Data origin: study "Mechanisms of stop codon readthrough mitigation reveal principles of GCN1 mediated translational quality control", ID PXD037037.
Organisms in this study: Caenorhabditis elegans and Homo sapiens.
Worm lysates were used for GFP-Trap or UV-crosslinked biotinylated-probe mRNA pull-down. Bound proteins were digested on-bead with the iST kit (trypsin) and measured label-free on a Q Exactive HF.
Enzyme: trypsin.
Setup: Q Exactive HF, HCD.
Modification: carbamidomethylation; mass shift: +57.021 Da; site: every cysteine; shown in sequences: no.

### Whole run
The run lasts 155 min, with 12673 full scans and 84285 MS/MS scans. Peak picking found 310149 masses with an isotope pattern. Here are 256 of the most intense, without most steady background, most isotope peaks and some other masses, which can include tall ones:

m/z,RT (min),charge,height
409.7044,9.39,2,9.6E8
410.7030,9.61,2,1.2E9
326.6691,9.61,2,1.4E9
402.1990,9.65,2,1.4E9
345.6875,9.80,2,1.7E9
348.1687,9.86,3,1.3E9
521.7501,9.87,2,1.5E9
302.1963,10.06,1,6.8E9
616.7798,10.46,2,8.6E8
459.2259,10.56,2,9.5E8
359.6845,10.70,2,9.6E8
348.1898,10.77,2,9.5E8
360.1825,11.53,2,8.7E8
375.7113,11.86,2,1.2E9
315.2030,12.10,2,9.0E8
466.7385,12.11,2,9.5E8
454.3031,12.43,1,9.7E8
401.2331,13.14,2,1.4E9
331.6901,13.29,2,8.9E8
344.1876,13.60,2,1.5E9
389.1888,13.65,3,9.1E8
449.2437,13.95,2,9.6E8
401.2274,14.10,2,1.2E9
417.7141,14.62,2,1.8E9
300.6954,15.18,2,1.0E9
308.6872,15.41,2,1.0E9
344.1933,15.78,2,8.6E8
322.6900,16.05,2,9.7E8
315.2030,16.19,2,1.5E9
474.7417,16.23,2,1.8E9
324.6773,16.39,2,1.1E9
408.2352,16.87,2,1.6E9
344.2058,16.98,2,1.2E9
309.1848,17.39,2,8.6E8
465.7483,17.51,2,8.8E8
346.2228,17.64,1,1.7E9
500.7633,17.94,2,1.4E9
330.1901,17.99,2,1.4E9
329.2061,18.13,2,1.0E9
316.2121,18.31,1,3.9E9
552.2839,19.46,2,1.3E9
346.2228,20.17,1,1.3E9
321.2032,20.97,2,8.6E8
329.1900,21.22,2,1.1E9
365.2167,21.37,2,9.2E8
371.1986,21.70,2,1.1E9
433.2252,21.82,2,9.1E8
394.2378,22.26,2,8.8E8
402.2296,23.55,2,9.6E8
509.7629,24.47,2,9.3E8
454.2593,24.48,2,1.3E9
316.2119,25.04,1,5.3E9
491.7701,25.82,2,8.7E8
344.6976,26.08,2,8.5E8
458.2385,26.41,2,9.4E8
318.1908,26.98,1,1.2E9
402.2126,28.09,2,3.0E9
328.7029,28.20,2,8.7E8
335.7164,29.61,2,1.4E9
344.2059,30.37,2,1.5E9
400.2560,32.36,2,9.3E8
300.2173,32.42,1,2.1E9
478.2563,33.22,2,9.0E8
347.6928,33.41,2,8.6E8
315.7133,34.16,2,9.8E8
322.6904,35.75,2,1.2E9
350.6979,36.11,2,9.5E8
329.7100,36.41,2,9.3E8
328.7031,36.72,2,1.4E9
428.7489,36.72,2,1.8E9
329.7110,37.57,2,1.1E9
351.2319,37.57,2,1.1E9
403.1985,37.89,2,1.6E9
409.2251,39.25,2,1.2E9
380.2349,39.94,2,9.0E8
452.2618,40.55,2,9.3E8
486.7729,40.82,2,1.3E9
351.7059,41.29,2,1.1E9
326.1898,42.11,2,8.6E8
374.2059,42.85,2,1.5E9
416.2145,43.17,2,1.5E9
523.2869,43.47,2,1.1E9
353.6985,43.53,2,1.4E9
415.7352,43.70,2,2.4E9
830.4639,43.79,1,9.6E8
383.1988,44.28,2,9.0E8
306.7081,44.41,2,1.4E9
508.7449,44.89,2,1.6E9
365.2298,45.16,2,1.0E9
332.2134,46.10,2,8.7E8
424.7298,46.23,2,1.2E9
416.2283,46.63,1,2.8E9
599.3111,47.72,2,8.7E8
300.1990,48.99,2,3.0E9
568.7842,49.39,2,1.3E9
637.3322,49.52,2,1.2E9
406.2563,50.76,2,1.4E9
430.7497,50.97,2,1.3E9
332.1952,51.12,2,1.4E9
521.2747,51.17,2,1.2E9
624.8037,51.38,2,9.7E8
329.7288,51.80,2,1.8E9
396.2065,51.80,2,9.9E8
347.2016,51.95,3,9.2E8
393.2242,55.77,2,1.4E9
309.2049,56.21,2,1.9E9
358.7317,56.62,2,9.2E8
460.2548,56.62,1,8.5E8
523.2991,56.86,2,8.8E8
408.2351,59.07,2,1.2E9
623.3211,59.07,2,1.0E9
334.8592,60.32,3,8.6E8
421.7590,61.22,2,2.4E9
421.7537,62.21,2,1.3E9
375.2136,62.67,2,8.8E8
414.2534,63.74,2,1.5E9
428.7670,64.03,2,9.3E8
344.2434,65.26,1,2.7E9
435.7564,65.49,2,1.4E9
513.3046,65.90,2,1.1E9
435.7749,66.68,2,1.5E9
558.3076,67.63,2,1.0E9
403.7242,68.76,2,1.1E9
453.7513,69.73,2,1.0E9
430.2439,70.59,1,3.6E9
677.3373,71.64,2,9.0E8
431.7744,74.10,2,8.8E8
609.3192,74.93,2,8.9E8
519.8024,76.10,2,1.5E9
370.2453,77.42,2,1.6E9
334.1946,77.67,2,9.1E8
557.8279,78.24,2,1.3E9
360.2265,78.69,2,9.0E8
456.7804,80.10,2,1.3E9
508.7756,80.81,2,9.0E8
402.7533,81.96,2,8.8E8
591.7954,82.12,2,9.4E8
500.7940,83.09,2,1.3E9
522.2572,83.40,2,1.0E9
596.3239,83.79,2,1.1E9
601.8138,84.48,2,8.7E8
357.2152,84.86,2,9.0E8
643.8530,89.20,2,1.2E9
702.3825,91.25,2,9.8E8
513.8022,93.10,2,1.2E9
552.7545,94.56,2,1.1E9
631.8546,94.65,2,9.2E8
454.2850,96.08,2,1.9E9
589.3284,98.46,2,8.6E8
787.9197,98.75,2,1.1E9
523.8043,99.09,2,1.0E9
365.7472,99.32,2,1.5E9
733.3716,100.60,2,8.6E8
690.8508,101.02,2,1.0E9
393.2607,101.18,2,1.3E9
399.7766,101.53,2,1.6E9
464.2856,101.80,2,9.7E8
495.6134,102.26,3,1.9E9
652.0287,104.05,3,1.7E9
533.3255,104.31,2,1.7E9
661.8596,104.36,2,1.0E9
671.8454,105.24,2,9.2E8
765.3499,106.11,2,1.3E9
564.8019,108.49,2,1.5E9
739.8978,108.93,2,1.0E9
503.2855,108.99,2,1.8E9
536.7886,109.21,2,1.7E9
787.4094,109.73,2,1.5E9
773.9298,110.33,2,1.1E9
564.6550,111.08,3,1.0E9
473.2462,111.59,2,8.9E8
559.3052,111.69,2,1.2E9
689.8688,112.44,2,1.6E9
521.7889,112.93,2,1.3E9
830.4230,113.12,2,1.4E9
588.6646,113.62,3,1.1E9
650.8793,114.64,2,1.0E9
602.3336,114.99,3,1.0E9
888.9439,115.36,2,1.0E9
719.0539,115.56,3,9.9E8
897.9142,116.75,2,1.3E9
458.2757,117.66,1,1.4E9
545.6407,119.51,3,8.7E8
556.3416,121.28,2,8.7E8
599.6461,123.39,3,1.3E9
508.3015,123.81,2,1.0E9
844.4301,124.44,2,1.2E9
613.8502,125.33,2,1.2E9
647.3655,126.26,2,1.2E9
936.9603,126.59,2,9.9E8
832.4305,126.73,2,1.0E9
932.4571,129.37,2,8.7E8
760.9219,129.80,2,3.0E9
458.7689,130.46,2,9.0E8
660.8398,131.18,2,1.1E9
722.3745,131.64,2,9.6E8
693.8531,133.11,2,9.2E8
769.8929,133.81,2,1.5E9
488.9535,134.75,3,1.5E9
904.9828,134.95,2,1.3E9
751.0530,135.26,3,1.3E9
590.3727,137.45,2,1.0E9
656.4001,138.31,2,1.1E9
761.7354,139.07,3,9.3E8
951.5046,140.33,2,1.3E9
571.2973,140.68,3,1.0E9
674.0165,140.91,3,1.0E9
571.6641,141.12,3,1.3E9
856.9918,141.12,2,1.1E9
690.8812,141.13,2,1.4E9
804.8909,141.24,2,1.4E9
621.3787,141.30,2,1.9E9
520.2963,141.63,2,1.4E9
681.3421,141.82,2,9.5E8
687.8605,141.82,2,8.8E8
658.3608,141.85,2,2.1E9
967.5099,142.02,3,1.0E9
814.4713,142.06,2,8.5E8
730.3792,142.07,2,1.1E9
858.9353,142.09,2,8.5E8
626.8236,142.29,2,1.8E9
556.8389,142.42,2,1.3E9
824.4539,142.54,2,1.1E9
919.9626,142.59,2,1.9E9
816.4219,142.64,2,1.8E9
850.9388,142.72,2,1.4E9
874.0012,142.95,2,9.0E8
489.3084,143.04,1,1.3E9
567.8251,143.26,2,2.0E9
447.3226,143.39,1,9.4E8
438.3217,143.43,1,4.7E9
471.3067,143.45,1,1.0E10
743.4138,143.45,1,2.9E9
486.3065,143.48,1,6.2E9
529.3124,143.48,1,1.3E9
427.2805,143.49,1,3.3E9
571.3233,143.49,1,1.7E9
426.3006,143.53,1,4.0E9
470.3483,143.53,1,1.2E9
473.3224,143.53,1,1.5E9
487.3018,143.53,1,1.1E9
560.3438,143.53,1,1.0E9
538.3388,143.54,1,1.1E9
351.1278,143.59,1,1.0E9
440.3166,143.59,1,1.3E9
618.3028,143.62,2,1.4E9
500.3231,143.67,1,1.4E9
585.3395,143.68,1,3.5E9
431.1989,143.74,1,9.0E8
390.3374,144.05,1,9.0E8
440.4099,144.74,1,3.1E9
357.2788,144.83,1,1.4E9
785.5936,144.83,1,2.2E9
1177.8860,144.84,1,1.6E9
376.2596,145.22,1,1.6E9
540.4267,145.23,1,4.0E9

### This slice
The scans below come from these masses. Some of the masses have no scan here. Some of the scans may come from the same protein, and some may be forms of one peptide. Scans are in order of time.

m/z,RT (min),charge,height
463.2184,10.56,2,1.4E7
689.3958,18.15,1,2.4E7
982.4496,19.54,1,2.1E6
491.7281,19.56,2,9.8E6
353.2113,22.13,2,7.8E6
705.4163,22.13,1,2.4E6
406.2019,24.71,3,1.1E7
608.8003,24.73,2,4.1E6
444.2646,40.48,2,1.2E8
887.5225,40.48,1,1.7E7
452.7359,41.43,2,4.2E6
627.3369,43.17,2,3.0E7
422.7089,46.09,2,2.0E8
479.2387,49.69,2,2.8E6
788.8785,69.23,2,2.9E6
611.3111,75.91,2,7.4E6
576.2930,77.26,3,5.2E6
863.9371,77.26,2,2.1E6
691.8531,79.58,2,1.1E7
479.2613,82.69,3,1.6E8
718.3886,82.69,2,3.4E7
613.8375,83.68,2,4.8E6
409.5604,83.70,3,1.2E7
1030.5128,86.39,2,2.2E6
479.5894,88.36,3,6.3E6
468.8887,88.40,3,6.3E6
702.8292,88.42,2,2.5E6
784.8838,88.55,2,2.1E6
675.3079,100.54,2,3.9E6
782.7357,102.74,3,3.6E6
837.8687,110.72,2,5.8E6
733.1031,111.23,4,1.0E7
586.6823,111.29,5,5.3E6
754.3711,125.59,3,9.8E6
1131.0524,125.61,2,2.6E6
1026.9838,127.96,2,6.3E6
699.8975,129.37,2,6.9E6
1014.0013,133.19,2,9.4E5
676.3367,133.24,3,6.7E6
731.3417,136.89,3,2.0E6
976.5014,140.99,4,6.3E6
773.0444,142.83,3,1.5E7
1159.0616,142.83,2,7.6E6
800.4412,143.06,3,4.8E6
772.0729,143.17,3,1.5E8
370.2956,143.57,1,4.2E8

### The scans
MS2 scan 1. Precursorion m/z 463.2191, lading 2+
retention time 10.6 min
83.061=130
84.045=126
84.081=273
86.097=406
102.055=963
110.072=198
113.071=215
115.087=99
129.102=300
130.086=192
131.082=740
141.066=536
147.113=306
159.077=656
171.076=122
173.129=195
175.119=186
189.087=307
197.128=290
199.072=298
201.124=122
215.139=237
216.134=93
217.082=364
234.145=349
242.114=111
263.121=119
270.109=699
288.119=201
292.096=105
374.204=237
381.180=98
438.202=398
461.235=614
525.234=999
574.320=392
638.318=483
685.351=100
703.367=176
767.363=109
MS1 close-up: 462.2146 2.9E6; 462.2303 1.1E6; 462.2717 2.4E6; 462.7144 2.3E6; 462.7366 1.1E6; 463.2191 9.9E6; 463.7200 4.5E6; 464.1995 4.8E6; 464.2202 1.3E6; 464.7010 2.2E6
Annotated peaks: y5 at 525.234, immonium E at 102.055, a2 at 131.082, b3-H2O at 270.109, b2 at 159.077, y5-CH4SO at 461.235, b2-H2O at 141.066, y6 at 638.318, immonium L/I at 86.097, y4 at 438.202, y6-CH4SO at 574.320, int(SE) at 217.082, y2 at 234.145, int(SE-CO) at 189.087, y1 at 147.113, y1-H2O at 129.102, int(SE-H2O) at 199.072, immonium K-NH3 at 84.081, y4-CH4SO at 374.204, b3 at 288.119, int(LS-CO) at 173.129, y1-NH3 at 130.086, y7-CH4SO at 703.367, immonium E-H2O at 84.045, int(LS) at 201.124, y5++ at 263.121, y7 at 767.363, int(SGM(+15.99)) at 292.096, y3 at 381.180, y2-H2O at 216.134
Best hit: ASELSGM(+15.99)SK
Estimated probability: 0.99
Also possible: n/a
From: Vesicle-trafficking protein SEC22b (sec-22, Q94241)

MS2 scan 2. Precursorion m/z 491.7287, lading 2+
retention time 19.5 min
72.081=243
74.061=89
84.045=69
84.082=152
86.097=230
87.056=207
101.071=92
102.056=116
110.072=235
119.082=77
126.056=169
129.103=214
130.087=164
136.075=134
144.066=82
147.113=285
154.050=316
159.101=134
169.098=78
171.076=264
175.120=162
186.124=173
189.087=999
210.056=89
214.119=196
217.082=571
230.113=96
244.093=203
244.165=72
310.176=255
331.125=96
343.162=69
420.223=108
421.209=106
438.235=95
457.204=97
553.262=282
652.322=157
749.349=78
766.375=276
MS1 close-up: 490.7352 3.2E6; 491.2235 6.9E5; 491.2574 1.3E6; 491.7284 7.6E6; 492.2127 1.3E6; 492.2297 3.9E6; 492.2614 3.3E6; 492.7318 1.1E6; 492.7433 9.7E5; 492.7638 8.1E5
Annotated peaks: a2 at 189.087, b2 at 217.082, y1 at 147.113, y4 at 553.262, y6 at 766.375, y2 at 310.176, immonium V at 72.081, y1-H2O at 129.103, immonium N at 87.056, int(EN) at 244.093, int(NV) at 214.119, int(NV-CO) at 186.124, y1-NH3 at 130.087, immonium K-NH3 at 84.082, immonium Y at 136.075, immonium E at 102.056, y3-H2O at 420.223, y3-NH3 at 421.209, int(NVDQ) at 457.204, b3 at 331.125, y3 at 438.235, immonium Q at 101.071, y6-NH3 at 749.349, int(ENV) at 343.162, immonium E-H2O at 84.045
Best hit: SENVDQYK
Estimated probability: 0.99
Also possible: n/a
From: Large ribosomal subunit protein mL50 (mrpl-50, Q22623)

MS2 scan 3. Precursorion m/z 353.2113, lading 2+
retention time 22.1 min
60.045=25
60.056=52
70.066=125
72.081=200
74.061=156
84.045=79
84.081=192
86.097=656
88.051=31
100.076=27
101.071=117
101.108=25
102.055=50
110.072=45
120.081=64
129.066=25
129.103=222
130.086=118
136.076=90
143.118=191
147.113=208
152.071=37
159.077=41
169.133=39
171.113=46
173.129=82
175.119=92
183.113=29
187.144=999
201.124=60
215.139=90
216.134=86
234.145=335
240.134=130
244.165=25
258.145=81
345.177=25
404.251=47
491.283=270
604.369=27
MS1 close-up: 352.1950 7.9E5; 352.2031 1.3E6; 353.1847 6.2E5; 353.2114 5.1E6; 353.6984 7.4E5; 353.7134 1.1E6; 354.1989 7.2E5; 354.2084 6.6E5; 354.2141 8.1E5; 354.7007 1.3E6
Annotated peaks: a2 at 187.144, immonium L/I at 86.097, y2 at 234.145, y5 at 491.283, y1-H2O at 129.103, y1 at 147.113, immonium K-NH3 at 84.081, int(GI-CO) at 143.118, a1 at 74.061, int(LSG-H2O) at 240.134, y1-NH3 at 130.086, b2 at 215.139, y2-H2O at 216.134, int(LS-CO) at 173.129, int(LSG) at 258.145, int(LS) at 201.124, y4 at 404.251, int(GI) at 171.113, int(LS-H2O) at 183.113, y6 at 604.369, int(SGIS) at 345.177, immonium S at 60.045, immonium K at 101.108
Best hit: TLSGISK
Estimated probability: 0.98
Also possible: n/a
From: Neuroglian (sax-7, Q53U87)

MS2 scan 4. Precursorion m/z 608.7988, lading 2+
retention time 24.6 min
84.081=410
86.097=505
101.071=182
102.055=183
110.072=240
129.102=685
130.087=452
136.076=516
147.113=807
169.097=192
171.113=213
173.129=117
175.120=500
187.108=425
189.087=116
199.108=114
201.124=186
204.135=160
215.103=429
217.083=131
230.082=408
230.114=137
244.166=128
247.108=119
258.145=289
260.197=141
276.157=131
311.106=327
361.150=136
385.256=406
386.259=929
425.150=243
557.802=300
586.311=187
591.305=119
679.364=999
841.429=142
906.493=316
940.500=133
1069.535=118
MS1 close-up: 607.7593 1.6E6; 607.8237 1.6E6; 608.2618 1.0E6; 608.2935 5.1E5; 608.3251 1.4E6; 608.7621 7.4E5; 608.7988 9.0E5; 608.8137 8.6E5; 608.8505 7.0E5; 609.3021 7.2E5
Annotated peaks: y6 at 679.364, immonium Y at 136.076, immonium L/I at 86.097, y1 at 175.120, b2 at 311.106, y8 at 906.493, b3 at 425.150, immonium H at 110.072, immonium Q at 101.071, b3-CH4SO at 361.150, b2-CH4SO at 247.108
Best hit: YM(+15.99)NLPQHAAR
Estimated probability: 0.90
Also possible: n/a
From: Probable isocitrate dehydrogenase [NAD] subunit alpha, mitochondrial (idha-1, Q93714)

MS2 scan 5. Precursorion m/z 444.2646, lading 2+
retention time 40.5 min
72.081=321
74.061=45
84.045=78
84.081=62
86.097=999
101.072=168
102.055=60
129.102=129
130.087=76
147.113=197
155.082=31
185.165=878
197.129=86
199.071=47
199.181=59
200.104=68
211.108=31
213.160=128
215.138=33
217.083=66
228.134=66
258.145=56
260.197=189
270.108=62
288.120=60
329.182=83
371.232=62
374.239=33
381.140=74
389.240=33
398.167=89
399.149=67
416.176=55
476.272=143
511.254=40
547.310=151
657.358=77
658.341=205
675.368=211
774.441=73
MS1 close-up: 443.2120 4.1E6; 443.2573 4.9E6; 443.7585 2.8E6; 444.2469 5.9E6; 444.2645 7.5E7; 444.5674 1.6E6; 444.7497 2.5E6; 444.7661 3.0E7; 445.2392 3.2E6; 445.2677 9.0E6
Annotated peaks: immonium L/I at 86.097, a2 at 185.165, immonium V at 72.081, y6 at 675.368, y6-NH3 at 658.341, y1 at 147.113, y2 at 260.197, immonium Q at 101.072, y5 at 547.310, y4 at 476.272, y1-H2O at 129.102, b2 at 213.160, y6-H2O++ at 329.182, immonium E-H2O at 84.045, y6-H2O at 657.358, y1-NH3 at 130.087, y7 at 774.441, int(QA) at 200.104, int(SE) at 217.083, int(VQ) at 228.134, y3-H2O at 371.232, int(ASE-H2O) at 270.108, immonium K-NH3 at 84.081, immonium E at 102.055, int(ASE) at 288.120, int(QASE) at 416.176, int(SE-H2O) at 199.071, y3 at 389.240
Best hit: LVQASELK
Estimated probability: 0.99
Also possible: n/a
From: Nematode cuticle collagen N-terminal domain-containing protein (col-178, O17641)

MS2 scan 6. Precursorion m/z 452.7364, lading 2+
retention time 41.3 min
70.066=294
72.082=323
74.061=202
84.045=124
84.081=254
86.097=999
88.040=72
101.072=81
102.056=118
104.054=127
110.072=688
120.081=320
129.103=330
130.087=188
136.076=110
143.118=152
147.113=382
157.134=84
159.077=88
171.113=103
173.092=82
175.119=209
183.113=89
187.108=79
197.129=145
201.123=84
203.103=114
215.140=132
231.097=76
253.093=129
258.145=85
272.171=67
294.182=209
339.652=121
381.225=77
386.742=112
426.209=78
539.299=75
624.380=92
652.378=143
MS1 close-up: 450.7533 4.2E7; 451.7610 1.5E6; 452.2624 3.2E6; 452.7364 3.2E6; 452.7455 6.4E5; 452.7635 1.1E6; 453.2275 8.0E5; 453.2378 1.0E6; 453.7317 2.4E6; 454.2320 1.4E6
Annotated peaks: no assignments
Best hit: no confident match

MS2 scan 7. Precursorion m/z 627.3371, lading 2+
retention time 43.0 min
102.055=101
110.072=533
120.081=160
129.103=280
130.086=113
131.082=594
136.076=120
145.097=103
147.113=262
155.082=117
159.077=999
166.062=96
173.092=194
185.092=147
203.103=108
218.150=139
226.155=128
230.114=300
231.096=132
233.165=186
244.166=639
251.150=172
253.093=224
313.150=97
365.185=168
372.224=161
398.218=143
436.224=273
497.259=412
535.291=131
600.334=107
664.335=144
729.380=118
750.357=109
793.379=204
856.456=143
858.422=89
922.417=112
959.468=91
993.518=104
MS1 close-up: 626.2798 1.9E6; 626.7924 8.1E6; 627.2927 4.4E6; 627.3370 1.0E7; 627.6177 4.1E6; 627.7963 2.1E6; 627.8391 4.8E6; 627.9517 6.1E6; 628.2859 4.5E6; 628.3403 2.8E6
Annotated peaks: y2 at 244.166, immonium H at 110.072, y9++ at 497.259, y1-H2O at 129.103, y1 at 147.113, a2 at 233.165, y3 at 372.224, immonium F at 120.081, b3 at 398.218, y8 at 856.456, y2-H2O at 226.155, y1-NH3 at 130.086, y9 at 993.518
Best hit: FIHDQGLAQPK
Estimated probability: 0.99
Also possible: n/a
From: Putative tricarboxylate transport protein, mitochondrial (K11H3.3, P34519)

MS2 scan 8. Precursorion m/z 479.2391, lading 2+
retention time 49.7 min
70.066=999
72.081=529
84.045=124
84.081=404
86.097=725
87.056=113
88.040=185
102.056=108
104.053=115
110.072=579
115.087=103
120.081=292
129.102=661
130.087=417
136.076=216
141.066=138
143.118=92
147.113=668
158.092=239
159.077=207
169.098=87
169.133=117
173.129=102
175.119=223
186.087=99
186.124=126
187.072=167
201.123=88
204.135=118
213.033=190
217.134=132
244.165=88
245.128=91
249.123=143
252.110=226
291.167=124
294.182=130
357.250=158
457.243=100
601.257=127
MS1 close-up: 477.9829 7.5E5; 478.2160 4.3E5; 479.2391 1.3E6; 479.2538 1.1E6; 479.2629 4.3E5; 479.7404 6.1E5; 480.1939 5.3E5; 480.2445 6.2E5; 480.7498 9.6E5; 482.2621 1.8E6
Annotated peaks: y1 at 147.113, y1-H2O at 129.102, immonium V at 72.081, y1-NH3 at 130.087, immonium K-NH3 at 84.081, immonium F at 120.081, a2 at 158.092, immonium Y at 136.076, immonium D at 88.040, y2 at 294.182, a1 at 87.056, y3 at 457.243, b2 at 186.087
Best hit: NADTVYFK
Estimated probability: 0.95
Also possible: n/a
From: Neuroglian (sax-7, Q53U87)

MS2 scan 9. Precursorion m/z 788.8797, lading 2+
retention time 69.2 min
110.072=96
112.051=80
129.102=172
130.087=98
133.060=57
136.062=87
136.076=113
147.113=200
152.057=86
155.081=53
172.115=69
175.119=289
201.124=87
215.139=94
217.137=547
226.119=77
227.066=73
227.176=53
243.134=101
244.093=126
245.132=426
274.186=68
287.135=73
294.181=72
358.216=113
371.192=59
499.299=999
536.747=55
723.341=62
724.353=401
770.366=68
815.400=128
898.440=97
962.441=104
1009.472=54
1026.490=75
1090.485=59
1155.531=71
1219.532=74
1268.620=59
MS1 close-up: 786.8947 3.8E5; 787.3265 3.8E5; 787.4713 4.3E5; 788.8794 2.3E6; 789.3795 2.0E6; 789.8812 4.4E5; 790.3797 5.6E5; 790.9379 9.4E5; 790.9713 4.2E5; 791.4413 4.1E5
Annotated peaks: y5 at 499.299, a2 at 217.137, b2 at 245.132, y1 at 175.119, y8 at 815.400, b3 at 358.216, y9 at 962.441, int(LE) at 243.134, y9-CH4SO at 898.440, int(LE-CO) at 215.139, int(PGA) at 226.119, y10-CH4SO at 1026.490, y11 at 1219.532, y11-CH4SO at 1155.531, y2 at 274.186, y10 at 1090.485, int(LEQ) at 371.192, y12-CH4SO at 1268.620, y10-H2O++ at 536.747, int(PG) at 155.081, int(IL) at 227.176
Best hit: MILEQM(+15.99)SNDPGAVR
Estimated probability: 0.99
Also possible: n/a
From: Stress-induced-phosphoprotein 1 (sti-1, O16259)

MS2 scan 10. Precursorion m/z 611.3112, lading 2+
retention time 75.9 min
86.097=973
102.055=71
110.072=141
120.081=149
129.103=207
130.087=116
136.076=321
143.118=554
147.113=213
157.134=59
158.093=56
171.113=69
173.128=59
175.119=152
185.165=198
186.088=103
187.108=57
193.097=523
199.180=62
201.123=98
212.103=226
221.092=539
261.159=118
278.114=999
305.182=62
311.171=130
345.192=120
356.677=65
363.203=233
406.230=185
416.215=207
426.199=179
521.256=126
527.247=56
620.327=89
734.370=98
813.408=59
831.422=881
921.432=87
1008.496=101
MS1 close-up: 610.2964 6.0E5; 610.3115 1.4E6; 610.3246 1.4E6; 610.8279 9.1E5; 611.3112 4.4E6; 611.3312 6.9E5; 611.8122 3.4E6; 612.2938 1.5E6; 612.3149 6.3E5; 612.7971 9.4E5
Annotated peaks: b3 at 278.114, immonium L/I at 86.097, y8 at 831.422, int(GI-CO) at 143.118, b2 at 221.092, a2 at 193.097, immonium Y at 136.076, int(PN) at 212.103, y1 at 147.113, y8++ at 416.215, y1-H2O at 129.103, y4 at 406.230, int(PNVD) at 426.199, int(PNV) at 311.171, y5 at 521.256, y1-NH3 at 130.087, y2-NH3 at 201.123, y7 at 734.370, y6 at 620.327, int(GI) at 171.113, y3 at 305.182, y8-H2O at 813.408, int(PNVDT) at 527.247
Best hit: GYGIPNVDTSAK
Estimated probability: 0.99
Also possible: n/a
From: Ras protein let-60 (let-60, P22981)

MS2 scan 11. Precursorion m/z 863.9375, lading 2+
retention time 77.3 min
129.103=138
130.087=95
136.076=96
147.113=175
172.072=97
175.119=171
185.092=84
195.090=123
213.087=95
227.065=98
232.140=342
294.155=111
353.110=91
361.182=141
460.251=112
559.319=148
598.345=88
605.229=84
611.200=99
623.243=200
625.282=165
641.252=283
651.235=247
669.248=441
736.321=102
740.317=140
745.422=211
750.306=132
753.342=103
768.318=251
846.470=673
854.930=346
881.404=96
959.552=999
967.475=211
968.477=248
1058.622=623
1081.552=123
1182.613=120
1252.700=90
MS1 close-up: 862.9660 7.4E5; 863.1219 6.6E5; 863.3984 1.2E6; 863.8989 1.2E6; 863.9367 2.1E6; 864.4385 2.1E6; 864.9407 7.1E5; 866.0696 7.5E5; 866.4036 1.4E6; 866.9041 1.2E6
Annotated peaks: y9 at 959.552, y8 at 846.470, y10 at 1058.622, b6 at 669.248, p-H2O++ at 854.930, y2 at 232.140, a6 at 641.252, b7 at 768.318, b6-H2O at 651.235, y7 at 745.422, y1 at 175.119, y5 at 559.319, y3 at 361.182, a7 at 740.317, b7-H2O at 750.306, y4 at 460.251, int(GHV) at 294.155, b8 at 881.404, b2-H2O at 213.087, y12 at 1252.700, y11++ at 598.345
Best hit: ETEDGHVITSVVVEGR
Estimated probability: 0.99
Also possible: n/a
From: Uncharacterized protein byn-1 (byn-1, Q20932)

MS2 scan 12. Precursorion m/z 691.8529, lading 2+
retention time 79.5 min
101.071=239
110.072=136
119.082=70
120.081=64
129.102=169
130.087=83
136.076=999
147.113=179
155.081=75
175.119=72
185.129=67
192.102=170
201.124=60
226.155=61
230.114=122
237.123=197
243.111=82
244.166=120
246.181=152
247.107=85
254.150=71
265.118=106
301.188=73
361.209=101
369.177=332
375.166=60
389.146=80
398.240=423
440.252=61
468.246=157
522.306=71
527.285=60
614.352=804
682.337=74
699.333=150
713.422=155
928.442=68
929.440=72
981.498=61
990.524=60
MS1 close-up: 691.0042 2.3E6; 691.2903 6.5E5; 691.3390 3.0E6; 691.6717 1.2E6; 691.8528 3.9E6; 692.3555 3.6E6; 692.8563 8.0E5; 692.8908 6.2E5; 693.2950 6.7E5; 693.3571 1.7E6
Annotated peaks: immonium Y at 136.076, y6 at 614.352, int(PGVD) at 369.177, immonium Q at 101.071, a2 at 237.123, y1 at 147.113, y1-H2O at 129.102, int(PGVDV) at 468.246, y7 at 713.422, y2 at 246.181, int(TQ) at 230.114, b2 at 265.118, y3 at 361.209, b2-H2O at 247.107, y1-NH3 at 130.087, int(QN) at 243.111, int(PG) at 155.081, int(VPG) at 254.150, y9 at 990.524, b3-H2O at 375.166
Best hit: YTQNYVPGVDVK
Estimated probability: 0.99
Also possible: n/a
From: Large ribosomal subunit protein mL50 (mrpl-50, Q22623)
Looks chimeric with: LATHVCINAYTQGDEPGPK, 3+, precursor 691.00. Ions: b2 at 185.129, y2 at 244.166, y3 at 301.188, y4 at 398.240, b5 at 522.306, y5 at 527.285, b6 at 682.337, y7 at 699.333, y9 at 928.442

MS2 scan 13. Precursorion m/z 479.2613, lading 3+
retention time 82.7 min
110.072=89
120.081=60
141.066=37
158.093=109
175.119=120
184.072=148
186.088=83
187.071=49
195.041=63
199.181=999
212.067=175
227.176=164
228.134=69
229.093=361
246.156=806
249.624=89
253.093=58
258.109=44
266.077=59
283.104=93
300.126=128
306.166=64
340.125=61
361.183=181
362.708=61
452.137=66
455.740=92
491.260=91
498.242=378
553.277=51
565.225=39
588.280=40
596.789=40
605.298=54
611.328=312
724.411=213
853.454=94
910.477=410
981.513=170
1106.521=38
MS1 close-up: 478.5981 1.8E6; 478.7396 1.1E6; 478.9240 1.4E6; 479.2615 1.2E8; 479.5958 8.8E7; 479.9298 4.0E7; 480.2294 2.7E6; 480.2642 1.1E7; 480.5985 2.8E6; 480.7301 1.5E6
Annotated peaks: a2 at 199.181, y2 at 246.156, y8 at 910.477, y4 at 498.242, int(NN) at 229.093, y5 at 611.328, y6 at 724.411, y3 at 361.183, y9 at 981.513, b2 at 227.176, y1 at 175.119, y1-NH3 at 158.093, y7 at 853.454, y8++ at 455.740, y9++ at 491.260, y4++ at 249.624, immonium H at 110.072, int(NA) at 186.088, int(IN) at 228.134, y5++ at 306.166, y6++ at 362.708, int(HD) at 253.093, y11++ at 605.298, int(GE) at 187.071, int(AGE) at 258.109, y11-NH3++ at 596.789
Best hit: LINNAGELLHDAR
Estimated probability: 0.99
Also possible: n/a
From: Thioredoxin domain-containing protein (C35B1.5, O45060)

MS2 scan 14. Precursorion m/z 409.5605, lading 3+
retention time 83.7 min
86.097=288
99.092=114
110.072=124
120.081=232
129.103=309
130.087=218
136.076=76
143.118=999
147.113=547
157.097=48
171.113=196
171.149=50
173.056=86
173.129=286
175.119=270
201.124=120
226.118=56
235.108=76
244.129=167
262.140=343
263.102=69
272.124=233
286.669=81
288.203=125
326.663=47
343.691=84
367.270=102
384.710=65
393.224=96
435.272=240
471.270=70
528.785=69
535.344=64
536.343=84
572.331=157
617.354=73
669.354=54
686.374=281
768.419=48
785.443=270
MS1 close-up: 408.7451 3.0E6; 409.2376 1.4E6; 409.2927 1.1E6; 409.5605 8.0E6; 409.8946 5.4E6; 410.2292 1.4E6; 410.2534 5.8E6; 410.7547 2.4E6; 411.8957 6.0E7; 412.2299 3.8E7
Annotated peaks: a2 at 143.118, int(GV-CO) at 129.103, immonium L/I at 86.097, y5 at 686.374, y6 at 785.443, y1 at 175.119, y3 at 435.272, int(VDG) at 272.124, immonium F at 120.081, b2 at 171.113, y4 at 572.331, y2 at 288.203, immonium H at 110.072, y6++ at 393.224, int(DG) at 173.056, y5++ at 343.691, y4++ at 286.669, y8++ at 471.270, y9++ at 528.785, y6-NH3++ at 384.710, y5-NH3 at 669.354, y6-NH3 at 768.419, int(GV) at 157.097
Best hit: AVDGVVNHFIR
Estimated probability: 0.99
Also possible: n/a
From: Uncharacterized protein byn-1 (byn-1, Q20932)

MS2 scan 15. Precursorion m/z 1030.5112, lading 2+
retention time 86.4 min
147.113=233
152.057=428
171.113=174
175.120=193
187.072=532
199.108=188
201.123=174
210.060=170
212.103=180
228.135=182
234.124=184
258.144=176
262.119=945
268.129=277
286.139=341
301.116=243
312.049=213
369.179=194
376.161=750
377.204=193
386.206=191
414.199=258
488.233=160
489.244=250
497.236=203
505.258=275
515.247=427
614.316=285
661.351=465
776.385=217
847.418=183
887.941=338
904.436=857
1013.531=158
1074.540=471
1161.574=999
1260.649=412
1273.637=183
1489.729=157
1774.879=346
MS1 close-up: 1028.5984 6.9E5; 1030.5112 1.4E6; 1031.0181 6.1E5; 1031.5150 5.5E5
Annotated peaks: y12 at 1161.574, y9 at 904.436, b2 at 187.072, y11 at 1074.540, y6 at 661.351, int(PTSTQ) at 515.247, y13 at 1260.649, y18 at 1774.879, b3 at 286.139, y18++ at 887.941, int(PTSTQV) at 614.316, b3-H2O at 268.129, y4 at 505.258, int(GADG) at 301.116, y1 at 147.113, y7 at 776.385, y3 at 377.204, int(GVQT) at 386.206, int(PT) at 199.108, y8 at 847.418, int(QV) at 228.135, a3 at 258.144, int(AV) at 171.113, y4-NH3 at 488.233, y15 at 1489.729
Best hit: DAVPTSTQVSGIGADGVQTEK
Estimated probability: 0.99
Also possible: n/a
From: CDC50 family protein chat-1 (chat-1, H2L0H3)

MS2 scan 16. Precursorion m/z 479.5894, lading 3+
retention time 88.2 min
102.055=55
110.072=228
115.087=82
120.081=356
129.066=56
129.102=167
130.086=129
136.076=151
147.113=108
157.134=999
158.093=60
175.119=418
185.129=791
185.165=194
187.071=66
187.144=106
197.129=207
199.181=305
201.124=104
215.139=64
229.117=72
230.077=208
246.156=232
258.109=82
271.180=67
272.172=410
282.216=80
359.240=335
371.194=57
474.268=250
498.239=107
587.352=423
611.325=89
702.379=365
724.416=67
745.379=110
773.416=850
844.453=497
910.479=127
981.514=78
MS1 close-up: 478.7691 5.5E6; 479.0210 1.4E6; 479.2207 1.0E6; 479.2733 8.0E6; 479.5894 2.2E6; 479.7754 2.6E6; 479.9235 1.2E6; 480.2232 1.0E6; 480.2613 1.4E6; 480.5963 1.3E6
Compared with scan 13, this peptide measures about 0.98 Da heavier. Recurring here: scan 13's y1, y2, y4, y5, y6, y8 and y9.
Annotated peaks: y1 at 175.119, a2 at 199.181, y2 at 246.156, immonium H at 110.072, y8 at 910.479, y4 at 498.239, y5 at 611.325, y9 at 981.514, y6 at 724.416, y1-NH3 at 158.093, immonium E at 102.055
Best hit: LIN(+0.98)NAGELLHDAR
Estimated probability: 0.55
Also possible: LINN(+0.98)AGELLHDAR [0.45]
From: Thioredoxin domain-containing protein (C35B1.5, O45060)

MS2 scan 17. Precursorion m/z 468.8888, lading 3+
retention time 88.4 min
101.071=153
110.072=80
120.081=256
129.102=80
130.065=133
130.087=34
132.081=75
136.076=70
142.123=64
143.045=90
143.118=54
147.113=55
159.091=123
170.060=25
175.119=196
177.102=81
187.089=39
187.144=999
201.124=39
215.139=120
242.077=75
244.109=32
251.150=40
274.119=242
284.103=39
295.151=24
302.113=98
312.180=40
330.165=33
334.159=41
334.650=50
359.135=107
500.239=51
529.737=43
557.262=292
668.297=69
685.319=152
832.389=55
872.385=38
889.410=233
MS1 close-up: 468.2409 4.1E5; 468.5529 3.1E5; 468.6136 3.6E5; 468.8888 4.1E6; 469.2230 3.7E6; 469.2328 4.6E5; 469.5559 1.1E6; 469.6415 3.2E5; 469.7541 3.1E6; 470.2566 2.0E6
Annotated peaks: a2 at 187.144, y5 at 557.262, immonium F at 120.081, int(DW-CO) at 274.119, y8 at 889.410, y1 at 175.119, immonium Q at 101.071, y6 at 685.319, immonium W at 159.091, b2 at 215.139, int(DWG) at 359.135, int(DW) at 302.113, immonium H at 110.072, y6-NH3 at 668.297, y7 at 832.389, y4 at 500.239, y6-NH3++ at 334.650, y9-NH3++ at 529.737, y2 at 312.180, y8-NH3 at 872.385, b3 at 330.165, int(WG) at 244.109, y2-NH3 at 295.151
Best hit: TIDWGFQGGMHR
Estimated probability: 0.99
Also possible: n/a
From: Large ribosomal subunit protein uL3m (mrps-18C, P49404)

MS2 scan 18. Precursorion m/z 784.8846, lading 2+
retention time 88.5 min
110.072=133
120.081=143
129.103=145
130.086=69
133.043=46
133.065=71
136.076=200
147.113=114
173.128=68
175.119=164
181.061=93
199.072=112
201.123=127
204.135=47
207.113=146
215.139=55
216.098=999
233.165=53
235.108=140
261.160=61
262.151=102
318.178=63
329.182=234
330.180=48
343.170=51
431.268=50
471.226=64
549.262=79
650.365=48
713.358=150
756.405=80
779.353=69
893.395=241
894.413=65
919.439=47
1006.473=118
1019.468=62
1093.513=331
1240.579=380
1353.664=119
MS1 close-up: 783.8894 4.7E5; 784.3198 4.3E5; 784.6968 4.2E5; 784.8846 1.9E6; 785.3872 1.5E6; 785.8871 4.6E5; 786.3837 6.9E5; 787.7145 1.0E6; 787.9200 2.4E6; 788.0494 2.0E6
Annotated peaks: b2 at 216.098, y11 at 1240.579, y10 at 1093.513, y8 at 893.395, b3 at 329.182, y1 at 175.119, int(FS-CO) at 207.113, immonium F at 120.081, int(FS) at 235.108, int(SI) at 201.123, y12 at 1353.664, y9 at 1006.473, b2-NH3 at 199.072, y2 at 262.151, y5 at 549.262, y7 at 779.353, int(SI-CO) at 173.128, int(IF) at 261.160, int(IF-CO) at 233.165
Best hit: SQIFSINTETGESR
Estimated probability: 0.99
Also possible: n/a
From: WD_REPEATS_REGION domain-containing protein (CELE_K05C4.5, Q9XUU8)

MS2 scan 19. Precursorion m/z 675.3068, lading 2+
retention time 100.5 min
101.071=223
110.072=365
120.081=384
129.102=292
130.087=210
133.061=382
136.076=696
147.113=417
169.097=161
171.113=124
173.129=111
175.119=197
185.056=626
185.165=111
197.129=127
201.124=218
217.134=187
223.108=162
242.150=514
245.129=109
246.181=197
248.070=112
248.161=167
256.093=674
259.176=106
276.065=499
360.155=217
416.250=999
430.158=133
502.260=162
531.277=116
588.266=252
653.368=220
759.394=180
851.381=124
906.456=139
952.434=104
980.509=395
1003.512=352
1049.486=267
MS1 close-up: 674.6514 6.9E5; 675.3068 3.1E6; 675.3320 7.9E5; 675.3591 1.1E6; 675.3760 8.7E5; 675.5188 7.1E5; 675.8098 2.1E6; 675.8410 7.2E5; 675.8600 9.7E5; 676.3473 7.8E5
Annotated peaks: y4 at 416.250, b2 at 276.065, y1 at 147.113, immonium F at 120.081, y9 at 1003.512, y1-H2O at 129.102, int(PFDID) at 588.266, int(PFD) at 360.155, y1-NH3 at 130.087, y7 at 759.394, y2 at 248.161, y9++ at 502.260, y8 at 906.456, y5 at 531.277, a2 at 248.070
Best hit: DCAPFDIDPATK
Estimated probability: 0.99
Also possible: n/a
From: CDC50 family protein chat-1 (chat-1, H2L0H3)

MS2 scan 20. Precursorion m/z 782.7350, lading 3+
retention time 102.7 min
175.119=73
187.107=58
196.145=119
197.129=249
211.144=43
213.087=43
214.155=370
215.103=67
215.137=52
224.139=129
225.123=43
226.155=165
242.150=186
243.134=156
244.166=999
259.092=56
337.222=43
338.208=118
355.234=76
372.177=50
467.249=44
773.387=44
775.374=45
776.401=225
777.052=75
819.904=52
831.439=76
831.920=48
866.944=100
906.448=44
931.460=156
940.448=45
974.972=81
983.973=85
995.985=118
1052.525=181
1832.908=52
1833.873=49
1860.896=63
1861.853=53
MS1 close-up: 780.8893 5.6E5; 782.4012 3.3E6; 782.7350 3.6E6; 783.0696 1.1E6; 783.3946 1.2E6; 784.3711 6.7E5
Annotated peaks: y2 at 244.166, a2 at 214.155, int(VP) at 197.129, b2 at 242.150, y19++ at 1052.525, y2-H2O at 226.155, y17++ at 931.460, int(LE) at 243.134, b2-H2O at 224.139, y18++ at 995.985, b3-NH3 at 338.208, y16++ at 866.944, b3 at 355.234, int(SV) at 187.107, int(EE) at 259.092, int(LE-CO) at 215.137, b14-H2O++ at 819.904, int(LEE) at 372.177, b4-NH3 at 467.249, b2-NH3 at 225.123, b3-H2O at 337.222
Best hit: QLLEEALERQETESATSSVPK isolated at M+1
Estimated probability: 0.90
Also possible: n/a
From: Uncharacterized protein byn-1 (byn-1, Q20932)

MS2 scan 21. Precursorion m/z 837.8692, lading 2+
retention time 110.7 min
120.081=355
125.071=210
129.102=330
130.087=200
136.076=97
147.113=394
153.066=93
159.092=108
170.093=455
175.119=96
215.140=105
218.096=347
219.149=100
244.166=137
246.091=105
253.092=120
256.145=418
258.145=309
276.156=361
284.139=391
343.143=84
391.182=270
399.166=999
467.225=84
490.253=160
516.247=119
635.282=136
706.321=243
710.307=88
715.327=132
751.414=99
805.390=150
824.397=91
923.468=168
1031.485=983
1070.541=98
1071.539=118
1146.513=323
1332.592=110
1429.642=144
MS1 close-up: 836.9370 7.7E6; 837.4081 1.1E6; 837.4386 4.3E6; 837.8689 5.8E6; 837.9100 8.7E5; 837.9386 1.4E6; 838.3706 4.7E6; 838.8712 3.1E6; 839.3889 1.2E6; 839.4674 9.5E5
Annotated peaks: int(PWD) at 399.166, y9 at 1031.485, y1 at 147.113, a2 at 218.096, y1-H2O at 129.102, y10 at 1146.513, y6 at 706.321, y1-NH3 at 130.087, y7 at 805.390, y12 at 1429.642, y5 at 635.282, y12++ at 715.327, y9++ at 516.247, y11 at 1332.592, immonium W at 159.092, b2 at 246.091, b3 at 343.143
Best hit: NMPWDPEVANQMDK
Estimated probability: 0.99
Also possible: n/a
From: Large ribosomal subunit protein mL50 (mrpl-50, Q22623)

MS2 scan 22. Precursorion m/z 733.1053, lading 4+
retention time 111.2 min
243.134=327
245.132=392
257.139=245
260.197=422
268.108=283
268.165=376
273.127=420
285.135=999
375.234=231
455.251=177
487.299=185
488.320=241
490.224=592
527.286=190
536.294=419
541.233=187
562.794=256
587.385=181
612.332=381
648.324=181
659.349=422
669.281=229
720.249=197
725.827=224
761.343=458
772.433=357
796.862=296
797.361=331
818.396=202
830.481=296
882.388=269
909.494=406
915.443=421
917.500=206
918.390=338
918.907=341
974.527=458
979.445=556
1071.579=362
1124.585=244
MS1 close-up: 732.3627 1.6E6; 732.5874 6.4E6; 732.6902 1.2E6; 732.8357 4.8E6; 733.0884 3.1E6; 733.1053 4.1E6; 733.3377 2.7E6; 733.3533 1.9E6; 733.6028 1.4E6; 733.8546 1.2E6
Annotated peaks: b2 at 285.135, y10 at 974.527, y11++ at 536.294, y11 at 1071.579, y8 at 830.481, a2 at 257.139, y4 at 488.320, y3 at 375.234, y9 at 917.500, y11-H2O++ at 527.286, y5 at 587.385
Best hit: FHPEDTHM(+15.99)YHGGITAFPGSGGEVLSLR isolated at M+1
Estimated probability: 0.65
Also possible: FHP(+15.99)EDTHMYHGGITAFPGSGGEVLSLR isolated at M+1 [0.10]; FHPEDTHMYH(+15.99)GGITAFPGSGGEVLSLR isolated at M+1 [0.05]; FHPEDTH(+15.99)MYHGGITAFPGSGGEVLSLR isolated at M+1 [0.05]
From: Large ribosomal subunit protein mL50 (mrpl-50, Q22623)

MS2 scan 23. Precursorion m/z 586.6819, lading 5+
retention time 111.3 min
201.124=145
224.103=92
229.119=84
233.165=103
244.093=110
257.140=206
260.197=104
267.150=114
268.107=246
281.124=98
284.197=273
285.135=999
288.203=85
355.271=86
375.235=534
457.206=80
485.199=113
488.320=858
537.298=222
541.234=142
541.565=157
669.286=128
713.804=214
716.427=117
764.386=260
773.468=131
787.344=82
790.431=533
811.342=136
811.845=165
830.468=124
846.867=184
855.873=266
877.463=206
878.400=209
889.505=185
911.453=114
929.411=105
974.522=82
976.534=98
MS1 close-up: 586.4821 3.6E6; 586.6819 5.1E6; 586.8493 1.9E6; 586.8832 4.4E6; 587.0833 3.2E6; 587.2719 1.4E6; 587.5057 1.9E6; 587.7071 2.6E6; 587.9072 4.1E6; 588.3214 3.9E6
Annotated peaks: b2 at 285.135, y4 at 488.320, y3 at 375.235, b15++ at 855.873, a2 at 257.140, b15-H2O++ at 846.867, b14-H2O++ isotope at 811.845, int(LS) at 201.124, b14-H2O++ at 811.342, y8 at 830.468, y6 at 716.427, int(PGSGGE) at 485.199, int(GGE) at 244.093, b16++ at 929.411, y2 at 288.203, int(EV) at 229.119, y10 at 974.522
Best hit: FHPEDTHM(+15.99)YHGGITAFPGSGGEVLSLR isolated at M+1
Estimated probability: 0.60
Also possible: FHP(+15.99)EDTHMYHGGITAFPGSGGEVLSLR isolated at M+1 [0.10]; FHPEDTH(+15.99)MYHGGITAFPGSGGEVLSLR isolated at M+1 [0.05]; FHPEDTHMYH(+15.99)GGITAFPGSGGEVLSLR isolated at M+1 [0.05]
From: Large ribosomal subunit protein mL50 (mrpl-50, Q22623)

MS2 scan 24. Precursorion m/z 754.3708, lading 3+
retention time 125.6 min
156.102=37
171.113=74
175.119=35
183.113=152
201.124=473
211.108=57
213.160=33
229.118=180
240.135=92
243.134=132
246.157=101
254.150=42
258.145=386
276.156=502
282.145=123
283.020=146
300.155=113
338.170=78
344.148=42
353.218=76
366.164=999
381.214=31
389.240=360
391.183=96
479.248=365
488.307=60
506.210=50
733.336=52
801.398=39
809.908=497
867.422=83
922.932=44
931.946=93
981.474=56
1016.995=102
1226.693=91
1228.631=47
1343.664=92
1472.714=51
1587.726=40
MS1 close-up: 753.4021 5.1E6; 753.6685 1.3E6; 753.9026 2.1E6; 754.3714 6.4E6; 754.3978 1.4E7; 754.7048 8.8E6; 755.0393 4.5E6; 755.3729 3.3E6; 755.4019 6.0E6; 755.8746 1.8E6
Annotated peaks: y2 at 276.156, y14++ at 809.908, a2 at 201.124, y2-H2O at 258.145, b2 at 229.118, b3-H2O at 282.145, b3 at 300.155, y18++ at 1016.995, y3 at 391.183, y16++ at 931.946, y15++ at 867.422, int(VA) at 171.113, b2-H2O at 211.108, y17++ at 981.474, y6 at 733.336, y4 at 506.210, y16-H2O++ at 922.932, int(VED) at 344.148, y14-NH3++ at 801.398, b4-H2O at 381.214
Best hit: EVAVEDPFADRVTVNLDDEK
Estimated probability: 0.90
Also possible: n/a
From: Neuroglian (sax-7, Q53U87)

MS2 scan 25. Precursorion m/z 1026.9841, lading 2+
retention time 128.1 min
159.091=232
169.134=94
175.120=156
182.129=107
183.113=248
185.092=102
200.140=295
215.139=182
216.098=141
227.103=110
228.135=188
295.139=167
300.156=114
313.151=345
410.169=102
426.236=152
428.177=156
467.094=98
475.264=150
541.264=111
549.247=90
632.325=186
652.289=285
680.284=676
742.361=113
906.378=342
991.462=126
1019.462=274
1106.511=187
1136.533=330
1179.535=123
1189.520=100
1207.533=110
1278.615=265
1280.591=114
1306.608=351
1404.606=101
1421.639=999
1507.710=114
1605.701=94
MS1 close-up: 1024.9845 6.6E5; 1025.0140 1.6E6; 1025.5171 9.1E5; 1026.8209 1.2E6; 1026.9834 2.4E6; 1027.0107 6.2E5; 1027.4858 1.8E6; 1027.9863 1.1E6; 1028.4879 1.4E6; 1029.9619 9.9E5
Annotated peaks: no assignments
Best hit: unknown

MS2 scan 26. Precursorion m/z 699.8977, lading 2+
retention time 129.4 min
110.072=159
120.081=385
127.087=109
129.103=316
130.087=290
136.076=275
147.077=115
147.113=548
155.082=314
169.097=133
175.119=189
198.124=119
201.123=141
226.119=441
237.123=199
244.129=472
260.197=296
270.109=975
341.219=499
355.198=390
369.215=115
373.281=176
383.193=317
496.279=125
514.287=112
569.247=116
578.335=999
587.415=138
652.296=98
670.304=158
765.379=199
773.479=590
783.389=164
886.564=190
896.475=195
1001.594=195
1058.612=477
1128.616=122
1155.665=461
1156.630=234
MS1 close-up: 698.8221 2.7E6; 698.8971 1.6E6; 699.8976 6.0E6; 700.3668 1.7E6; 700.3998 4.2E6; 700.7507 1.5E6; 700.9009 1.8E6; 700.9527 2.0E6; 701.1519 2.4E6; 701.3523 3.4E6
Annotated peaks: y11++ at 578.335, int(PGD) at 270.109, y7 at 773.479, y1 at 147.113, y10 at 1058.612, b3 at 244.129, y11 at 1155.665, b3-H2O at 226.119, int(PGDI) at 383.193, y1-H2O at 129.103, int(PG) at 155.082, y2 at 260.197, y1-NH3 at 130.087, y9 at 1001.594, y8 at 886.564, y3 at 373.281, y5 at 587.415, int(PG-CO) at 127.087
Best hit: GSVPGDIGETILLK
Estimated probability: 0.99
Also possible: n/a
From: Large ribosomal subunit protein uL3m (mrps-18C, P49404)

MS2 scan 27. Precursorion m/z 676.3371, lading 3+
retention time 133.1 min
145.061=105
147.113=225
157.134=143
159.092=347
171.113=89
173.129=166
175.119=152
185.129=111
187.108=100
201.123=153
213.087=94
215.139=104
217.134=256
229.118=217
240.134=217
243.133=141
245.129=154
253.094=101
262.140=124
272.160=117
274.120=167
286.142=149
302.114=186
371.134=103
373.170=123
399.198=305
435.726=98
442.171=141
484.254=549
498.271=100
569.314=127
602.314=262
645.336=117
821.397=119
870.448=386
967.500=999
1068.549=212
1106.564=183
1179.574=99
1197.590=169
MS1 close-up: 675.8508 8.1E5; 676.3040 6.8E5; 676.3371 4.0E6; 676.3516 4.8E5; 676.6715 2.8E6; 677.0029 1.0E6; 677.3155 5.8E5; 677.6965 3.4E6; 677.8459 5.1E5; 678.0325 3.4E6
Annotated peaks: y8 at 967.500, y8++ at 484.254, y7 at 870.448, immonium W at 159.092, y3 at 399.198, y1 at 147.113, int(ID) at 229.118, b3-H2O at 240.134, y9 at 1068.549, int(DW) at 302.114, y10 at 1197.590, int(WS) at 274.120, int(SI-CO) at 173.129, int(SI) at 201.123, int(AI-CO) at 157.134, int(IE) at 243.133, y2 at 262.140, b4 at 373.170, y5 at 645.336, int(SAI) at 272.160, int(AI) at 185.129, b2 at 145.061, int(IE-CO) at 215.139, int(HD) at 253.094, y4 at 498.271, y10-H2O at 1179.574, y7++ at 435.726
Best hit: GSIDWSAIETPPQFVHDK
Estimated probability: 0.99
Also possible: n/a
From: Neuroglian (sax-7, Q53U87)

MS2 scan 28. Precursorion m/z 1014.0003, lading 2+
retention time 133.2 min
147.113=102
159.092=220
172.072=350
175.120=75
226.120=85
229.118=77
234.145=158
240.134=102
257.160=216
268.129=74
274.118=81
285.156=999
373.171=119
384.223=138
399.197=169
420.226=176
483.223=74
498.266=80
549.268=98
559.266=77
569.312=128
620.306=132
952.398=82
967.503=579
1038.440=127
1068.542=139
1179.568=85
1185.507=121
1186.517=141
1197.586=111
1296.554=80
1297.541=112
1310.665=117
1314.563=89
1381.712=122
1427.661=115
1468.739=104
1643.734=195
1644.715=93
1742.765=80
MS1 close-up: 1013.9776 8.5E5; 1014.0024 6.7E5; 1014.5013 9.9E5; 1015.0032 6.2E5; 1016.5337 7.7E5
Same neutral mass as scan 27, at another charge and at about the same time. Recurring here: scan 27's b4, y1, y3, y4, y8, y9 and y10.
Annotated peaks: y8 at 967.503, immonium W at 159.092, y3 at 399.197, y9 at 1068.542, y12 at 1381.712, b4 at 373.171, y11 at 1310.665, y10 at 1197.586, y13 at 1468.739, y1 at 147.113, b3-H2O at 240.134, y10-H2O at 1179.568, y4 at 498.266
Best hit: GSIDWSAIETPPQFVHDK
Estimated probability: 0.99
Also possible: n/a
From: Neuroglian (sax-7, Q53U87)

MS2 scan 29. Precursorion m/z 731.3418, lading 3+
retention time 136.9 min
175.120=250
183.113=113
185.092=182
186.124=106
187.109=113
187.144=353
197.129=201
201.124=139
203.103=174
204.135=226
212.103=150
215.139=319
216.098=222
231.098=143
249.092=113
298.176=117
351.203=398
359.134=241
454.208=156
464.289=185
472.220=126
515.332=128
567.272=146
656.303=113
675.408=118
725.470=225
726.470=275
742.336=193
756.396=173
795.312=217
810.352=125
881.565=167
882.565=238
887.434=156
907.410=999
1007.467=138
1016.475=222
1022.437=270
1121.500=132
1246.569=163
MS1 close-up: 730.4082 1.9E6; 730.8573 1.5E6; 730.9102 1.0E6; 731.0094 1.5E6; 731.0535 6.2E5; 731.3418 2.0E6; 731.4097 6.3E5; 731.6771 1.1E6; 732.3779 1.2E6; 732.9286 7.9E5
Annotated peaks: y7 at 907.410, y8 at 1022.437, y1 at 175.120, b7 at 742.336, y7++ at 454.208, y4 at 567.272, y9 at 1121.500, y6 at 810.352
Best hit: QNDAELALSQVDPNEFNMR isolated at M+1
Estimated probability: 0.90
Also possible: n/a
From: Uncharacterized protein byn-1 (byn-1, Q20932)

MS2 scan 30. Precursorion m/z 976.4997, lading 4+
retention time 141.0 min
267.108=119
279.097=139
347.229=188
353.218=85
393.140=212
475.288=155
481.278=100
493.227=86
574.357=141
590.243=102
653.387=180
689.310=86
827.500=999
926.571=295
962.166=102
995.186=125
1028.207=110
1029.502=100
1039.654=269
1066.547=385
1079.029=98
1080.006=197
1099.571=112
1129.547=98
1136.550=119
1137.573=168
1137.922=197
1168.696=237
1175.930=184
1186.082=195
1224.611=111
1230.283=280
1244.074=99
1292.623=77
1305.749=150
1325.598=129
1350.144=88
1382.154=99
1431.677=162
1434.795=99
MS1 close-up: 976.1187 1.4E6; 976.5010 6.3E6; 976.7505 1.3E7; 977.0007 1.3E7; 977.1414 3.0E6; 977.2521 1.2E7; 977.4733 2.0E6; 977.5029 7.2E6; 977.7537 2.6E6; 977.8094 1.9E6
Annotated peaks: y8 at 827.500, y29+++ at 1066.547, y9 at 926.571, y33+++ at 1230.283, y10 at 1039.654, y11 at 1168.696, int(YDN) at 393.140, y3 at 347.229, y32+++ at 1175.930, y4 at 475.288, y12 at 1305.749, y5 at 574.357, int(YD) at 279.097, y27+++ at 995.186, int(EH) at 267.108, y30+++ at 1099.571, y28+++ at 1028.207, y26+++ at 962.166, b5-NH3 at 590.243, int(PGVVQ) at 481.278, y13 at 1434.795, b6-NH3 at 689.310, b4 at 493.227, int(VPGV) at 353.218
Best hit: TLYDNVDVVTIRENTEGEYSGIEHEIVPGVVQSIK
Estimated probability: 0.99
Also possible: n/a
From: Probable isocitrate dehydrogenase [NAD] subunit alpha, mitochondrial (idha-1, Q93714)

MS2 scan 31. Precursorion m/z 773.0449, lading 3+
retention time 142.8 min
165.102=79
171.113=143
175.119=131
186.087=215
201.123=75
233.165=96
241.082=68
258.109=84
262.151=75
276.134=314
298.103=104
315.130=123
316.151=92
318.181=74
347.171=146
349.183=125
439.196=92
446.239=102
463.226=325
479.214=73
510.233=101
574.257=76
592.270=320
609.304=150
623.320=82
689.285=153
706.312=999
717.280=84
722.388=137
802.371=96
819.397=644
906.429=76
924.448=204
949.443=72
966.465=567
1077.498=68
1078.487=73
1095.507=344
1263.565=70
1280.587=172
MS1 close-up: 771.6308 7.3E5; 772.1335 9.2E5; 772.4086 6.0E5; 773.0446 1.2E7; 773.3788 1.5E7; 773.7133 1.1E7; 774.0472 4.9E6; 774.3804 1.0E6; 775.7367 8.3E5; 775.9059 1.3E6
Annotated peaks: y6 at 706.312, y7 at 819.397, y8 at 966.465, y9 at 1095.507, y4 at 463.226, y5 at 592.270, int(FQ) at 276.134, int(GQ) at 186.087, b8 at 924.448, y11 at 1280.587, y6-NH3 at 689.285, b5 at 609.304, int(AFQ) at 347.171, b2 at 171.113, b6 at 722.388, y1 at 175.119, y3 at 349.183, int(GQE) at 315.130, b4 at 446.239, int(AFQY) at 510.233, y7-NH3 at 802.371, int(LSD) at 316.151, int(FQY) at 439.196, int(QE) at 258.109, b8-H2O at 906.429, y5-H2O at 574.257, y2 at 262.151, int(LS) at 201.123, b3 at 318.181, int(YLSD) at 479.214, y9-NH3 at 1078.487, y8-NH3 at 949.443, y11-NH3 at 1263.565, y9-H2O at 1077.498
Best hit: VAFQYLSDIGQEFLNENSSR
Estimated probability: 0.99
Also possible: n/a
From: Vesicle-trafficking protein SEC22b (sec-22, Q94241)

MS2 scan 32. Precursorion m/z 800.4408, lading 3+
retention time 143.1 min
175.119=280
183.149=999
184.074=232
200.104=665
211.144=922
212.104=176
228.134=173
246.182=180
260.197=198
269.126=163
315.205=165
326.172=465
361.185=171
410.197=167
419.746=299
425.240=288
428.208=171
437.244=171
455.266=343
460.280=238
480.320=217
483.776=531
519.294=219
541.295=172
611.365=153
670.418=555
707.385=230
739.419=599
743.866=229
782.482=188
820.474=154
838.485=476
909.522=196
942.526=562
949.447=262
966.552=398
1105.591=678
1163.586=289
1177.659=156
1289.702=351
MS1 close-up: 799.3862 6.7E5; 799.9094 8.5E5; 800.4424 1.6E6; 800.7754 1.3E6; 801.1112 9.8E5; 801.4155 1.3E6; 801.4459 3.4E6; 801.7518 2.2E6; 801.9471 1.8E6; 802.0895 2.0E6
Annotated peaks: a2 at 183.149, b2 at 211.144, y10 at 1105.591, int(AGA) at 200.104, b8 at 739.419, y9 at 942.526, y6 at 670.418, b9 at 838.485, int(PID) at 326.172, b11 at 966.552, int(PIDV) at 425.240, y4 at 460.280, b5 at 480.320, b10 at 909.522, y2 at 246.182, int(GAV) at 228.134, b14-H2O at 1177.659, b9-H2O at 820.474, b6 at 611.365
Best hit: PIVGLMGAVAGAASVYGNTPIDVVK
Estimated probability: 0.99
Also possible: n/a
From: Putative tricarboxylate transport protein, mitochondrial (K11H3.3, P34519)

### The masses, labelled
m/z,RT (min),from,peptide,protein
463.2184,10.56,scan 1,ASELSGM(+15.99)SK,sec-22
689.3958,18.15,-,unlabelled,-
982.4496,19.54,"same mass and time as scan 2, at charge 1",SENVDQYK,mrpl-50
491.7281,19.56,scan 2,SENVDQYK,mrpl-50
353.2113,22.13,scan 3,TLSGISK,sax-7
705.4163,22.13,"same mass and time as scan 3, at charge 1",TLSGISK,sax-7
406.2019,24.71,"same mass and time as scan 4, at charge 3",YM(+15.99)NLPQHAAR,idha-1
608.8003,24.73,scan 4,YM(+15.99)NLPQHAAR,idha-1
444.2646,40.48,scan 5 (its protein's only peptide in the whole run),LVQASELK,col-178 (rests on one peptide)
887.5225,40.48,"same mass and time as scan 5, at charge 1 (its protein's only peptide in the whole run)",LVQASELK,col-178 (rests on one peptide)
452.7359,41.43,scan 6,unlabelled,-
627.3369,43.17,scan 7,FIHDQGLAQPK,K11H3.3
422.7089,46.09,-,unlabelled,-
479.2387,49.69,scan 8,NADTVYFK,sax-7
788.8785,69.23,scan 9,MILEQM(+15.99)SNDPGAVR,sti-1
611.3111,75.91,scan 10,GYGIPNVDTSAK,let-60
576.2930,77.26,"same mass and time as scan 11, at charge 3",ETEDGHVITSVVVEGR,byn-1
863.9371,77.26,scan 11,ETEDGHVITSVVVEGR,byn-1
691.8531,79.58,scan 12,YTQNYVPGVDVK,mrpl-50
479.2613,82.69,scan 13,LINNAGELLHDAR,C35B1.5
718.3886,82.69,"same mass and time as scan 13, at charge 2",LINNAGELLHDAR,C35B1.5
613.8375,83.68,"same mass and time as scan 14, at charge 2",AVDGVVNHFIR,byn-1
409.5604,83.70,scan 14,AVDGVVNHFIR,byn-1
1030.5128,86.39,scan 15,DAVPTSTQVSGIGADGVQTEK,chat-1
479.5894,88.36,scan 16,LIN(+0.98)NAGELLHDAR (site uncertain),C35B1.5
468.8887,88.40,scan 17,TIDWGFQGGMHR,mrps-18C
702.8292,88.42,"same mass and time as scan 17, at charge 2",TIDWGFQGGMHR,mrps-18C
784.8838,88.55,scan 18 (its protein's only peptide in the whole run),SQIFSINTETGESR,WD_REPEATS_REGION domain-containing protein (Q9XUU8) (rests on one peptide)
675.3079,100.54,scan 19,DCAPFDIDPATK,chat-1
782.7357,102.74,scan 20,QLLEEALERQETESATSSVPK isolated at M+1,byn-1
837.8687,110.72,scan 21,NMPWDPEVANQMDK,mrpl-50
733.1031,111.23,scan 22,FHPEDTHM(+15.99)YHGGITAFPGSGGEVLSLR isolated at M+1 (site uncertain),mrpl-50
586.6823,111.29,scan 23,FHPEDTHM(+15.99)YHGGITAFPGSGGEVLSLR isolated at M+1 (site uncertain),mrpl-50
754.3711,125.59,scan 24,EVAVEDPFADRVTVNLDDEK,sax-7
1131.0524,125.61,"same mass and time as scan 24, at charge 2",EVAVEDPFADRVTVNLDDEK,sax-7
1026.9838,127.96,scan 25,unlabelled,-
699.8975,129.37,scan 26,GSVPGDIGETILLK,mrps-18C
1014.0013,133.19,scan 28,GSIDWSAIETPPQFVHDK,sax-7
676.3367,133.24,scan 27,GSIDWSAIETPPQFVHDK,sax-7
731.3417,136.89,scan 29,QNDAELALSQVDPNEFNMR isolated at M+1,byn-1
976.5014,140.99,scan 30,TLYDNVDVVTIRENTEGEYSGIEHEIVPGVVQSIK,idha-1
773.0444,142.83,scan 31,VAFQYLSDIGQEFLNENSSR,sec-22
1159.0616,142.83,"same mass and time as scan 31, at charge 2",VAFQYLSDIGQEFLNENSSR,sec-22
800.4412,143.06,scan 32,PIVGLMGAVAGAASVYGNTPIDVVK,K11H3.3
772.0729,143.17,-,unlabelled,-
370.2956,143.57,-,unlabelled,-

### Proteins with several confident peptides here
- Scans 1 and 31: 2 peptides of Vesicle-trafficking protein SEC22b (sec-22, Q94241). These scans cover residues 83-102 and 169-177 of its 214 residues.
- Scans 2, 12, 21, 22 and 23: 4 peptides of Large ribosomal subunit protein mL50 (mrpl-50, Q22623). These scans cover residues 88-99, 117-124, 198-224 and 254-267 of its 285 residues.
- Scans 3, 8, 24, 27 and 28: 4 peptides of Neuroglian (sax-7, Q53U87). These scans cover residues 17-42, 806-825 and 1194-1200 of its 1331 residues.
- Scans 4 and 30: 2 peptides of Probable isocitrate dehydrogenase [NAD] subunit alpha, mitochondrial (idha-1, Q93714). These scans cover residues 128-162 and 309-318 of its 358 residues.
- Scans 7 and 32: 2 peptides of Putative tricarboxylate transport protein, mitochondrial (K11H3.3, P34519). These scans cover residues 150-160 and 221-245 of its 312 residues.
- Scans 11, 14, 20 and 29: 4 peptides of Uncharacterized protein byn-1 (byn-1, Q20932). These scans cover residues 67-87, 159-177, 358-368 and 427-442 of its 449 residues.
- Scans 15 and 19: 2 peptides of CDC50 family protein chat-1 (chat-1, H2L0H3). These scans cover residues 5-25 and 140-151 of its 348 residues.
- Scans 17 and 26: 2 peptides of Large ribosomal subunit protein uL3m (mrps-18C, P49404). These scans cover residues 230-241 and 306-319 of its 403 residues.